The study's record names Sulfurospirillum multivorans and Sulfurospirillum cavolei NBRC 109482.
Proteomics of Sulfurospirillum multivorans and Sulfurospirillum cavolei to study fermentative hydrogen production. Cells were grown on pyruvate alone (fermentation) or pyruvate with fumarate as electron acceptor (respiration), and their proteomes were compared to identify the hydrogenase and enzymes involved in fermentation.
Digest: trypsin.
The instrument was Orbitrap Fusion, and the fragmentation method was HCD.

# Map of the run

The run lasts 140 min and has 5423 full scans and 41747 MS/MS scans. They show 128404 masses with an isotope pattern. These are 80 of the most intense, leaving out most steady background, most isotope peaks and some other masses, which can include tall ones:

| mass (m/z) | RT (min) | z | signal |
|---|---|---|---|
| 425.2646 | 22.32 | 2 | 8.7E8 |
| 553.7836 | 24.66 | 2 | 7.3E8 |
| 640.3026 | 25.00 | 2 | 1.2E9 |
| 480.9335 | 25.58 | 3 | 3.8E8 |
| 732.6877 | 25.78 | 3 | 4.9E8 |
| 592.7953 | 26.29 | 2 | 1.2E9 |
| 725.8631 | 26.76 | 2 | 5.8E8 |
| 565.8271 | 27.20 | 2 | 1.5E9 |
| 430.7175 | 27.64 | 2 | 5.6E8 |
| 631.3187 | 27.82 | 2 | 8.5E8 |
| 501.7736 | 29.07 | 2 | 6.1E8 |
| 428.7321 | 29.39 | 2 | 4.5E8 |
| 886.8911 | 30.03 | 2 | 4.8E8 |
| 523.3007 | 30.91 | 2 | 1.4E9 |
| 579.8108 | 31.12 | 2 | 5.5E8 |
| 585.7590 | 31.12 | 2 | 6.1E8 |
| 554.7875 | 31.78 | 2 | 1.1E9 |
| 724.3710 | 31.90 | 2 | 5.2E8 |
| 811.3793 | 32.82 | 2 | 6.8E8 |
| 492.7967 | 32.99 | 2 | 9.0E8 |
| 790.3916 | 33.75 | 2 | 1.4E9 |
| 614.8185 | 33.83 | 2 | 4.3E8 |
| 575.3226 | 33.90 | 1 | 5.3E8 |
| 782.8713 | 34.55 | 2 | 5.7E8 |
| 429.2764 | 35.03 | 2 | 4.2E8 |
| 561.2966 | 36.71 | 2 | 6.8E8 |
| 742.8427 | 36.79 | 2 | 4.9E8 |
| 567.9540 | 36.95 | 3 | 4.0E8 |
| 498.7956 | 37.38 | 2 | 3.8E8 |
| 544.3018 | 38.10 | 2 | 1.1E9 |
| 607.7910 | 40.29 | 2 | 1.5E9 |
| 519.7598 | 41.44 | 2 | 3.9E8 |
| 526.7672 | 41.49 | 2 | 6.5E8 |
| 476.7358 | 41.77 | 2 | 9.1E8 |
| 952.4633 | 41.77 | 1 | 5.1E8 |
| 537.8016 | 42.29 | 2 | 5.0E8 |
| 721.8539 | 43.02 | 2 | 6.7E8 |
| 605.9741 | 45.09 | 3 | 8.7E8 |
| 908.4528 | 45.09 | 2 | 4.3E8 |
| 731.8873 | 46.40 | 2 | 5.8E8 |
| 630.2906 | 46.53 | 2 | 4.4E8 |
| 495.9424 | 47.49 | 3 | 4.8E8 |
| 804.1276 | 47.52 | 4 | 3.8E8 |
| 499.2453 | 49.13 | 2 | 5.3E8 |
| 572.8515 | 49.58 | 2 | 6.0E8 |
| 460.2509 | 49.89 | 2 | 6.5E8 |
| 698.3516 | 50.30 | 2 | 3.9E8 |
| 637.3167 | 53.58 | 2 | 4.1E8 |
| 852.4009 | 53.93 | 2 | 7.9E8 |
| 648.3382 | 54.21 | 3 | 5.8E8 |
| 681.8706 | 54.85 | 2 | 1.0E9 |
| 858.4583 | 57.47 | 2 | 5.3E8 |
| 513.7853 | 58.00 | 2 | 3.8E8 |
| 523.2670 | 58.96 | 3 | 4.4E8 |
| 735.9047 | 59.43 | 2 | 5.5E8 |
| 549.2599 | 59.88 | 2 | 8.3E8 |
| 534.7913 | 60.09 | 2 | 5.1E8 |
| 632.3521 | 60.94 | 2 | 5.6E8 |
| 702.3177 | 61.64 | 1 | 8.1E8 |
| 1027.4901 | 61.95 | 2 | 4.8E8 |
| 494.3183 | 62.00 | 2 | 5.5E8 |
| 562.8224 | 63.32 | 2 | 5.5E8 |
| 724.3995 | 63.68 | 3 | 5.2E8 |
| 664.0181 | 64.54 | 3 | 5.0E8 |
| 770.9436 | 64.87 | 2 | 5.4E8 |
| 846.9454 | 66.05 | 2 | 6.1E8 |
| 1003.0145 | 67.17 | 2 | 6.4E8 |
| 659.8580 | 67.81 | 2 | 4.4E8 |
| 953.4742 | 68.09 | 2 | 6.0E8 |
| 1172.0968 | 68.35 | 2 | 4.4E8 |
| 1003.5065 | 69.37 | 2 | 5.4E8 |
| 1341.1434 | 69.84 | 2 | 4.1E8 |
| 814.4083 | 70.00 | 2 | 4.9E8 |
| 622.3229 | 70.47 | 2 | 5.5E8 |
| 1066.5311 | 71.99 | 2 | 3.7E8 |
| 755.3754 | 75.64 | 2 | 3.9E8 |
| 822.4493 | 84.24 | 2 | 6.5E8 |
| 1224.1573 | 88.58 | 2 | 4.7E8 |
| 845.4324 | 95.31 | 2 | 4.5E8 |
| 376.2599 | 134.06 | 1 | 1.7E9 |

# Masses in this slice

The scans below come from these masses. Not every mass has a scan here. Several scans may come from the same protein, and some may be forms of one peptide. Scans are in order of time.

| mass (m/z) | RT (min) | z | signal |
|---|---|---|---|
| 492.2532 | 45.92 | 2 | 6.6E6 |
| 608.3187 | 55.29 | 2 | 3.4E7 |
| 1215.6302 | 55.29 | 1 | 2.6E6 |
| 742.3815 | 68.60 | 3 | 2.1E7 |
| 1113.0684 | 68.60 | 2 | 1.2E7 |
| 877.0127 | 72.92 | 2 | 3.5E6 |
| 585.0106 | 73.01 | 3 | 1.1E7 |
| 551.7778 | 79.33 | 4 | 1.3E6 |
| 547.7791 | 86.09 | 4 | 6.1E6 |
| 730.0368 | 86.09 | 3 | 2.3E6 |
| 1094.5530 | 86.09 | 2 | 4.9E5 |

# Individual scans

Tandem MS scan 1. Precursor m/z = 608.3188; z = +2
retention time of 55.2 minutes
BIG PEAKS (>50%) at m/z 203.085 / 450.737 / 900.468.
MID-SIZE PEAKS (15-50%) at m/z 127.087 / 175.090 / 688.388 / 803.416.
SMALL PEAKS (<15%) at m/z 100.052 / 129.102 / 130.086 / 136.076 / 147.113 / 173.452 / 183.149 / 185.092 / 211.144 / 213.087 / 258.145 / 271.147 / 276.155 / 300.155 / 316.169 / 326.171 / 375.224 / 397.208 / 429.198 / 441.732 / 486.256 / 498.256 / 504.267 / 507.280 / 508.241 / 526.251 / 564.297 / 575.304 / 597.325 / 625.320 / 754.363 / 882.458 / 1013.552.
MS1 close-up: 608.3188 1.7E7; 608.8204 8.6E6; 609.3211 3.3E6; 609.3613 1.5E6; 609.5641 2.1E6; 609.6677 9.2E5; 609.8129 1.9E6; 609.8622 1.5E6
Explained peaks: 147.113 = y1 +K, 276.155 = y2 +E, 375.224 = y3 +V, 504.267 = y4 +E, 575.304 = y5 +A, 688.388 = y6 +L, 803.416 = y7 +D, 900.468 = y8 +P, 450.737 = y8^2, 1013.552 = y9 +L, 507.280 = y9^2, 203.085 = b2 +AM, 316.169 = b3 +L, 129.102 = y1-H2O, 130.086 = y1-NH3, 258.145 = y2-H2O, 486.256 = y4-H2O, 882.458 = y8-H2O, 441.732 = y8-H2O^2, 175.090 = a2, 183.149 = int. LP-CO, 185.092 = int. PD-CO, 211.144 = int. LP, 213.087 = int. PD, 300.155 = int. DLA, 326.171 = int. LPD, 397.208 = int. PDLA, 429.198 = int. DLAE, 526.251 = int. PDLAE, 625.320 = int. PDLAEV
Ranking:
- AMLPDLAEVEK (confidence 0.99)
Source protein: 2-oxoglutarate oxidoreductase, alpha subunit (oorA, A0AA86ALL3)

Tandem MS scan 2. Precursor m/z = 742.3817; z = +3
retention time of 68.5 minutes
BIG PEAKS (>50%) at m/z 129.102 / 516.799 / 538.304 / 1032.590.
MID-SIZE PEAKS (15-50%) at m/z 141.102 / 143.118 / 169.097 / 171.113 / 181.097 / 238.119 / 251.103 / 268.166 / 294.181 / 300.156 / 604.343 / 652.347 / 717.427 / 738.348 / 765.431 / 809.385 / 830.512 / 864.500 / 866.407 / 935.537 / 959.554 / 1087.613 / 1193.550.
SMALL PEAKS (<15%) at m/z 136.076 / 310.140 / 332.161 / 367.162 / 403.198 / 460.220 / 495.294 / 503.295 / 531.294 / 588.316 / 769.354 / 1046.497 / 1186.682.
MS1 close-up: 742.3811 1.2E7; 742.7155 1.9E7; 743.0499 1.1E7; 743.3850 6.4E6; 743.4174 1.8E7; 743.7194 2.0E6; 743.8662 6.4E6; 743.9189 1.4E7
Explained peaks: 294.181 = y2 +FK, 538.304 = y4 +PF, 652.347 = y5 +N, 765.431 = y6 +L, 864.500 = y7 +V, 935.537 = y8 +A, 1032.590 = y9 +P, 516.799 = y9^2, 738.348 = b6, 809.385 = b7 +A, 866.407 = b8 +G, 1193.550 = b11 +PTE, 129.102 = y1-H2O, 1046.497 = b10-H2O, 251.103 = a2, 141.102 = int. PA-CO, 143.118 = int. AV-CO, 169.097 = int. PA, 171.113 = int. AV, 268.166 = int. PAV, 332.161 = int. PYA, 403.198 = int. PYAA, 460.220 = int. PYAAG, 495.294 = int. PAVLN, 136.076 = immonium Y
Ranking:
- DYKPYAAGPTEPAVLNPFFK (confidence 0.99)
Source protein: 2-oxoglutarate oxidoreductase, alpha subunit (oorA, A0AA86ALL3)

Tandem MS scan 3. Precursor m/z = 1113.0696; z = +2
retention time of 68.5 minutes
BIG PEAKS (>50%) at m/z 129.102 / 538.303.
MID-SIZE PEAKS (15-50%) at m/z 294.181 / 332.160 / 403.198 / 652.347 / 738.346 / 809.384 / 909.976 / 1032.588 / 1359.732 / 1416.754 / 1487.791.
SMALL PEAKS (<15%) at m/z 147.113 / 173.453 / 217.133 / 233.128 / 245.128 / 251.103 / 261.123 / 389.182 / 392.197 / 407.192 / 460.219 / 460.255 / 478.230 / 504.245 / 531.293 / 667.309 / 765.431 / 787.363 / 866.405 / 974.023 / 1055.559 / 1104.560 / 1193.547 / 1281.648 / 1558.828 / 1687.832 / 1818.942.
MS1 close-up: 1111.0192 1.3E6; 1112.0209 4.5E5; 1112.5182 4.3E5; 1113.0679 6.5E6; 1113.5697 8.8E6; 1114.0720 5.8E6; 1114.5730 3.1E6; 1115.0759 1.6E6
Same neutral mass as scan 2, in a different charge state and at about the same time. The peaks in common include scan 2's b7, b8, b11, y2, y4, y5, y6 and y9.
Explained peaks: 147.113 = y1 +K, 294.181 = y2 +F, 538.303 = y4 +PF, 652.347 = y5 +N, 765.431 = y6 +L, 1032.588 = y9 +PAV, 1359.732 = y12 +PTE, 1416.754 = y13 +G, 1487.791 = y14 +A, 1558.828 = y15 +A, 1818.942 = y17 +PY, 909.976 = y17^2, 974.023 = y18^2 +K, 1055.559 = y19^2 +Y, 407.192 = b3 +DYK, 504.245 = b4 +P, 667.309 = b5 +Y, 738.346 = b6 +A, 809.384 = b7 +A, 866.405 = b8 +G, 1193.547 = b11 +PTE, 1687.832 = b16, 129.102 = y1-H2O, 389.182 = b3-H2O, 251.103 = a2, 1104.560 = precursor-NH3^2, 217.133 = int. PF-CO, 233.128 = int. PY-CO, 245.128 = int. PF, 261.123 = int. PY, 332.160 = int. PYA, 392.197 = int. PFF, 403.198 = int. PYAA, 460.219 = int. PYAAG, 460.255 = int. KPYA
Ranking:
- DYKPYAAGPTEPAVLNPFFK (confidence 0.99)
Source protein: 2-oxoglutarate oxidoreductase, alpha subunit (oorA, A0AA86ALL3)

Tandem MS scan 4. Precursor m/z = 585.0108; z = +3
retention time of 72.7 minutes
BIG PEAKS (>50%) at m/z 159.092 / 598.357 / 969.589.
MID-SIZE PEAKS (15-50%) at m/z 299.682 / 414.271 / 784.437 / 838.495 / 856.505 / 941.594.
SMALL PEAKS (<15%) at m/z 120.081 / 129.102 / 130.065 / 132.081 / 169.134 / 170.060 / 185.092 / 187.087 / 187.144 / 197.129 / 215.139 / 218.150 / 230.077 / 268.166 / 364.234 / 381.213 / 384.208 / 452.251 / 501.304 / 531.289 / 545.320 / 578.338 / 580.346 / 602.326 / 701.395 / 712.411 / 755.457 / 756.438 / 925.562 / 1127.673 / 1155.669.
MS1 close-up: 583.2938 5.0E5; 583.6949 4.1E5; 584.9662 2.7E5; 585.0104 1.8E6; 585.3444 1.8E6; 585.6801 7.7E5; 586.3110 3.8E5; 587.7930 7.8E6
Explained peaks: 218.150 = y2 +AK, 414.271 = y4 +PV, 501.304 = y5 +S, 598.357 = y6 +P, 299.682 = y6^2, 784.437 = y7 +W, 756.438 = y13^2, 545.320 = b5, 755.457 = b7 +PI, 856.505 = b8 +T, 969.589 = b9 +L, 1155.669 = b10 +W, 578.338 = b10^2, 129.102 = y1-H2O, 580.346 = y6-H2O, 384.208 = y7-NH3^2, 838.495 = b8-H2O, 941.594 = a9, 1127.673 = a10, 169.134 = int. PV-CO, 185.092 = int. PS, 187.144 = int. IT-CO, 197.129 = int. PV, 215.139 = int. IT, 268.166 = int. PVA, 381.213 = int. PSPV, 452.251 = int. PSPVA, 120.081 = immonium F, 159.092 = immonium W
Ranking:
- AGLFRPITLWPSPVAK (confidence 0.99)
Source protein: 2-oxoglutarate oxidoreductase, alpha subunit (oorA, A0AA86ALL3)

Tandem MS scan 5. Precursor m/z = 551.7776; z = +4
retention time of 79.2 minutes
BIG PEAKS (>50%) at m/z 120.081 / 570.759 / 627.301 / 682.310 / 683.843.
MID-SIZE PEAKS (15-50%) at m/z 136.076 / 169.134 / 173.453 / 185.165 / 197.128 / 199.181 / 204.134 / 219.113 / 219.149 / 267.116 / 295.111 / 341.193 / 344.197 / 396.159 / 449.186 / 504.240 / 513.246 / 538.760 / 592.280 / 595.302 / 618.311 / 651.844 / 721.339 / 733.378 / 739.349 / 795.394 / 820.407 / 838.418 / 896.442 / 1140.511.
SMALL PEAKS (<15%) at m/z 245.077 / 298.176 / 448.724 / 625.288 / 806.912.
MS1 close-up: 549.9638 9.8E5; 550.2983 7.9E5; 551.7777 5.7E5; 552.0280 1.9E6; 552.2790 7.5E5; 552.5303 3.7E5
Explained peaks: 204.134 = y2 +GK, 341.193 = y3 +H, 625.288 = y5 +HM[+15.9949], 682.310 = y6 +G, 795.394 = y7 +L, 896.442 = y8 +T, 448.724 = y8^2, 513.246 = y9^2 +E, 1140.511 = y10 +D, 570.759 = y10^2, 627.301 = y11^2 +L, 683.843 = y12^2 +L, 733.378 = y13^2 +V, 806.912 = y14^2 +F, 295.111 = b2 +YM, 396.159 = b3 +T, 592.280 = b5 +PV, 739.349 = b6 +F, 838.418 = b7 +V, 618.311 = y6-CH4SO, 504.240 = y9-H2O^2, 538.760 = y10-CH4SO^2, 595.302 = y11-CH4SO^2, 651.844 = y12-CH4SO^2, 721.339 = b6-H2O, 820.407 = b7-H2O, 267.116 = a2, 169.134 = int. PV-CO, 197.128 = int. PV, 245.077 = int. DE, 298.176 = int. TPV, 344.197 = int. PVF, 120.081 = immonium F, 136.076 = immonium Y
Ranking:
- YMTPVFVLLDETLGHM[+15.9949]HGK (confidence 0.99)
Source protein: 2-oxoglutarate oxidoreductase, alpha subunit (oorA, A0AA86ALL3)

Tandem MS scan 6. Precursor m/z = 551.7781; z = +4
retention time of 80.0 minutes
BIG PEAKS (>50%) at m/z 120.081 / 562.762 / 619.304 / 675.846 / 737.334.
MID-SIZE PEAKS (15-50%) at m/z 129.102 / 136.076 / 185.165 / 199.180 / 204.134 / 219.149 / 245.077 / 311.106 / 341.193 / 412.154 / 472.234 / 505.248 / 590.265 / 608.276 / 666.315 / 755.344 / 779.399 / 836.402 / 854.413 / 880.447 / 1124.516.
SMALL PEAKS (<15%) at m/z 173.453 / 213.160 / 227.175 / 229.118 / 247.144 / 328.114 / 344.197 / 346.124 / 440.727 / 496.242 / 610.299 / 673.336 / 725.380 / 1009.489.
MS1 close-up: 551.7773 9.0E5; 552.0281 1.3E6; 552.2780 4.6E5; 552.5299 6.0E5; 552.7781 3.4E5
Explained peaks: 204.134 = y2 +GK, 341.193 = y3 +H, 472.234 = y4 +M, 666.315 = y6 +GH, 779.399 = y7 +L, 880.447 = y8 +T, 440.727 = y8^2, 1009.489 = y9 +E, 505.248 = y9^2, 1124.516 = y10 +D, 562.762 = y10^2, 619.304 = y11^2 +L, 675.846 = y12^2 +L, 725.380 = y13^2 +V, 311.106 = b2 +YM[+15.9949], 412.154 = b3 +T, 608.276 = b5 +PV, 755.344 = b6 +F, 854.413 = b7 +V, 129.102 = y1-H2O, 496.242 = y9-H2O^2, 610.299 = y11-H2O^2, 590.265 = b5-H2O, 737.334 = b6-H2O, 836.402 = b7-H2O, 185.165 = int. VL-CO, 199.180 = int. LL-CO, 213.160 = int. VL, 219.149 = int. VF-CO, 227.175 = int. LL, 229.118 = int. LD, 245.077 = int. DE, 247.144 = int. VF, 328.114 = int. DET-H2O, 344.197 = int. PVF, 346.124 = int. DET, 120.081 = immonium F, 136.076 = immonium Y
Ranking:
- YM[+15.9949]TPVFVLLDETLGHMHGK (confidence 0.98)
Source protein: 2-oxoglutarate oxidoreductase, alpha subunit (oorA, A0AA86ALL3)

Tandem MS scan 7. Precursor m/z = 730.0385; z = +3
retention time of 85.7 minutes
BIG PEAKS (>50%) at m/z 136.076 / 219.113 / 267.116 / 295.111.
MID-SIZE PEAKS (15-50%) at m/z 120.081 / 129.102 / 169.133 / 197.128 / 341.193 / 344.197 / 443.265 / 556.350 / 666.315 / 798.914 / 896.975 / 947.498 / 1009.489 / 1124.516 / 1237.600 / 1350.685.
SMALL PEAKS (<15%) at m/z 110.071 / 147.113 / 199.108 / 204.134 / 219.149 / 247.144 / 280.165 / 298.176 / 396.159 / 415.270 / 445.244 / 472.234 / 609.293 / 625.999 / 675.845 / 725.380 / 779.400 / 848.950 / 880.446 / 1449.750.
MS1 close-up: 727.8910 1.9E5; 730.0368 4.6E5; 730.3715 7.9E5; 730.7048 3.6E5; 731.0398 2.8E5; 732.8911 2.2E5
Compared with scan 5, this peptide measures about 15.99 Da lighter. Shared peaks include that scan's b2, b3, y2 and y3. Moved by the same mass: that scan's y5 to 609.293, y6 to 666.315, y7 to 779.400, y8 to 880.446, y10 to 1124.516.
Explained peaks: 147.113 = y1 +K, 204.134 = y2 +G, 341.193 = y3 +H, 472.234 = y4 +M, 609.293 = y5 +H, 666.315 = y6 +G, 779.400 = y7 +L, 880.446 = y8 +T, 1009.489 = y9 +E, 1124.516 = y10 +D, 1237.600 = y11 +L, 1350.685 = y12 +L, 675.845 = y12^2, 1449.750 = y13 +V, 725.380 = y13^2, 798.914 = y14^2 +F, 896.975 = y16^2 +PV, 947.498 = y17^2 +T, 295.111 = b2 +YM, 396.159 = b3 +T, 129.102 = y1-H2O, 267.116 = a2, 169.133 = int. PV-CO, 197.128 = int. PV, 199.108 = int. TP, 219.149 = int. VF-CO, 247.144 = int. VF, 280.165 = int. TPV-H2O, 298.176 = int. TPV, 344.197 = int. PVF, 443.265 = int. PVFV, 445.244 = int. TPVF, 556.350 = int. PVFVL, 110.071 = immonium H, 120.081 = immonium F, 136.076 = immonium Y
Ranking:
- YMTPVFVLLDETLGHMHGK (confidence 0.99)
Source protein: 2-oxoglutarate oxidoreductase, alpha subunit (oorA, A0AA86ALL3)

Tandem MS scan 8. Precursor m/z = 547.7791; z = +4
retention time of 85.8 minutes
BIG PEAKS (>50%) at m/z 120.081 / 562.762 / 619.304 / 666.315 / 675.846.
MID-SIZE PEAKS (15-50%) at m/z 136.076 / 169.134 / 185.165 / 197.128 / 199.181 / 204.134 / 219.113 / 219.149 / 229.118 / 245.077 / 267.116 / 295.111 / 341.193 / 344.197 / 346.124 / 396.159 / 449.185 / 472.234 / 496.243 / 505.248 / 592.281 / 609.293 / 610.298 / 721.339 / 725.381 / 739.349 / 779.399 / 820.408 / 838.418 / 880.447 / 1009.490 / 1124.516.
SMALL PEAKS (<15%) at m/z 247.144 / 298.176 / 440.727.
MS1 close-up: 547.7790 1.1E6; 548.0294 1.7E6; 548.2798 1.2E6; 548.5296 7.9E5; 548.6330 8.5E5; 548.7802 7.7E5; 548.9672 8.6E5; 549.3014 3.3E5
Same neutral mass as scan 7, in a different charge state and at about the same time. Recurring here: that scan's y5, y6, y7, y8, y9, y10, y12^2 and y13^2.
Explained peaks: 204.134 = y2 +GK, 341.193 = y3 +H, 472.234 = y4 +M, 609.293 = y5 +H, 666.315 = y6 +G, 779.399 = y7 +L, 880.447 = y8 +T, 440.727 = y8^2, 1009.490 = y9 +E, 505.248 = y9^2, 1124.516 = y10 +D, 562.762 = y10^2, 619.304 = y11^2 +L, 675.846 = y12^2 +L, 725.381 = y13^2 +V, 295.111 = b2 +YM, 396.159 = b3 +T, 592.281 = b5 +PV, 739.349 = b6 +F, 838.418 = b7 +V, 496.243 = y9-H2O^2, 610.298 = y11-H2O^2, 721.339 = b6-H2O, 820.408 = b7-H2O, 267.116 = a2, 169.134 = int. PV-CO, 197.128 = int. PV, 219.149 = int. VF-CO, 229.118 = int. LD, 245.077 = int. DE, 247.144 = int. VF, 298.176 = int. TPV, 344.197 = int. PVF, 346.124 = int. DET, 120.081 = immonium F, 136.076 = immonium Y
Ranking:
- YMTPVFVLLDETLGHMHGK (confidence 0.99)
Source protein: 2-oxoglutarate oxidoreductase, alpha subunit (oorA, A0AA86ALL3)

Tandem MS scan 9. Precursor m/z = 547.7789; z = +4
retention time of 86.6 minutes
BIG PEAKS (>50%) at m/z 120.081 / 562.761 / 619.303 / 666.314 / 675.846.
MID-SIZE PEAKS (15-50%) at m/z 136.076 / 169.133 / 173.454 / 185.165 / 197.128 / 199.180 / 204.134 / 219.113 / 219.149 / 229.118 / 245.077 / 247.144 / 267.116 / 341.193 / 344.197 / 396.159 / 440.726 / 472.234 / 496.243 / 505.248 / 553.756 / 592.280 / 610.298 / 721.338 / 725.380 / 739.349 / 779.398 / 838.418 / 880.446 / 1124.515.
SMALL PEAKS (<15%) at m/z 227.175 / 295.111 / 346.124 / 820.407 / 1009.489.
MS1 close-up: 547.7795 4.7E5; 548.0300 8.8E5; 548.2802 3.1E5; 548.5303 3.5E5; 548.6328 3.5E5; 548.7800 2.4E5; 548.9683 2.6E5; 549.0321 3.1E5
Same precursor as scan 8. Shared peaks include scan 8's y8^2, y9, y9^2, y10, y10^2, y11^2, y12^2 and y13^2.
Explained peaks: 204.134 = y2 +GK, 341.193 = y3 +H, 472.234 = y4 +M, 666.314 = y6 +GH, 779.398 = y7 +L, 880.446 = y8 +T, 440.726 = y8^2, 1009.489 = y9 +E, 505.248 = y9^2, 1124.515 = y10 +D, 562.761 = y10^2, 619.303 = y11^2 +L, 675.846 = y12^2 +L, 725.380 = y13^2 +V, 295.111 = b2 +YM, 396.159 = b3 +T, 592.280 = b5 +PV, 739.349 = b6 +F, 838.418 = b7 +V, 496.243 = y9-H2O^2, 553.756 = y10-H2O^2, 610.298 = y11-H2O^2, 721.338 = b6-H2O, 820.407 = b7-H2O, 267.116 = a2, 169.133 = int. PV-CO, 197.128 = int. PV, 199.180 = int. LL-CO, 219.149 = int. VF-CO, 227.175 = int. LL, 229.118 = int. LD, 245.077 = int. DE, 247.144 = int. VF, 344.197 = int. PVF, 346.124 = int. DET, 120.081 = immonium F, 136.076 = immonium Y
Ranking:
- YMTPVFVLLDETLGHMHGK (confidence 0.99)
Source protein: 2-oxoglutarate oxidoreductase, alpha subunit (oorA, A0AA86ALL3)

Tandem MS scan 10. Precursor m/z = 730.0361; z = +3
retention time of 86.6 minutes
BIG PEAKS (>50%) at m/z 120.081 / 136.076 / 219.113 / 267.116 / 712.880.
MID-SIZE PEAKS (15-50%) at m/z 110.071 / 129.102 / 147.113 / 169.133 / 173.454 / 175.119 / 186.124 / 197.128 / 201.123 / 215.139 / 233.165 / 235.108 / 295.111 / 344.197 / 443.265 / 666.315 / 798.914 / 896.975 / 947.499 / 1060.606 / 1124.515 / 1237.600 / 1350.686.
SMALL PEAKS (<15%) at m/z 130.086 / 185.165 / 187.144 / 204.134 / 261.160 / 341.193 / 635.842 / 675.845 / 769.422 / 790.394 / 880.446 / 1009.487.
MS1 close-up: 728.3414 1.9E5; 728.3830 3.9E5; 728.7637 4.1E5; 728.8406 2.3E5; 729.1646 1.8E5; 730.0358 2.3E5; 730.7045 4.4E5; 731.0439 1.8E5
The same neutral mass as scan 9, in a different charge state and at about the same time. Shared peaks include that scan's b2, y2, y3, y6, y8, y9, y10 and y12^2.
Explained peaks: 147.113 = y1 +K, 204.134 = y2 +G, 341.193 = y3 +H, 666.315 = y6 +GHM, 880.446 = y8 +TL, 1009.487 = y9 +E, 1124.515 = y10 +D, 1237.600 = y11 +L, 1350.686 = y12 +L, 675.845 = y12^2, 798.914 = y14^2 +FV, 896.975 = y16^2 +PV, 947.499 = y17^2 +T, 295.111 = b2 +YM, 129.102 = y1-H2O, 130.086 = y1-NH3, 186.124 = y2-H2O, 790.394 = y14-NH3^2, 267.116 = a2, 169.133 = int. PV-CO, 187.144 = int. TL-CO, 197.128 = int. PV, 215.139 = int. TL, 344.197 = int. PVF, 443.265 = int. PVFV, 110.071 = immonium H, 120.081 = immonium F, 136.076 = immonium Y
Ranking:
- YMTPVFVLLDETLGHMHGK (confidence 0.99)
Source protein: 2-oxoglutarate oxidoreductase, alpha subunit (oorA, A0AA86ALL3)

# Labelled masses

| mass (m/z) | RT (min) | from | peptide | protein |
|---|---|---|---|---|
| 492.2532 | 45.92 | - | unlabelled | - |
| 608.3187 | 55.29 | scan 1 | AMLPDLAEVEK | oorA |
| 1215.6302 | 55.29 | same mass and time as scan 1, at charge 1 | AMLPDLAEVEK | oorA |
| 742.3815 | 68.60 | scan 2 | DYKPYAAGPTEPAVLNPFFK | oorA |
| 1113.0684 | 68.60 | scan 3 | DYKPYAAGPTEPAVLNPFFK | oorA |
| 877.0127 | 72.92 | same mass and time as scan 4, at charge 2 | AGLFRPITLWPSPVAK | oorA |
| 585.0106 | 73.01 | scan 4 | AGLFRPITLWPSPVAK | oorA |
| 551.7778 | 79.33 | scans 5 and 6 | YMTPVFVLLDETLGHM[+15.9949]HGK | oorA |
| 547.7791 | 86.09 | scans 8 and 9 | YMTPVFVLLDETLGHMHGK | oorA |
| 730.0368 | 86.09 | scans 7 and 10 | YMTPVFVLLDETLGHMHGK | oorA |
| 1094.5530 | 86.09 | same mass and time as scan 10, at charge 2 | YMTPVFVLLDETLGHMHGK | oorA |

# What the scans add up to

- Scans 1, 2, 3, 4, 5, 6, 7, 8, 9 and 10: 4 peptides of 2-oxoglutarate oxidoreductase, alpha subunit (oorA, A0AA86ALL3). These scans cover residues 161-190, 204-223 and 304-319 of its 377 residues.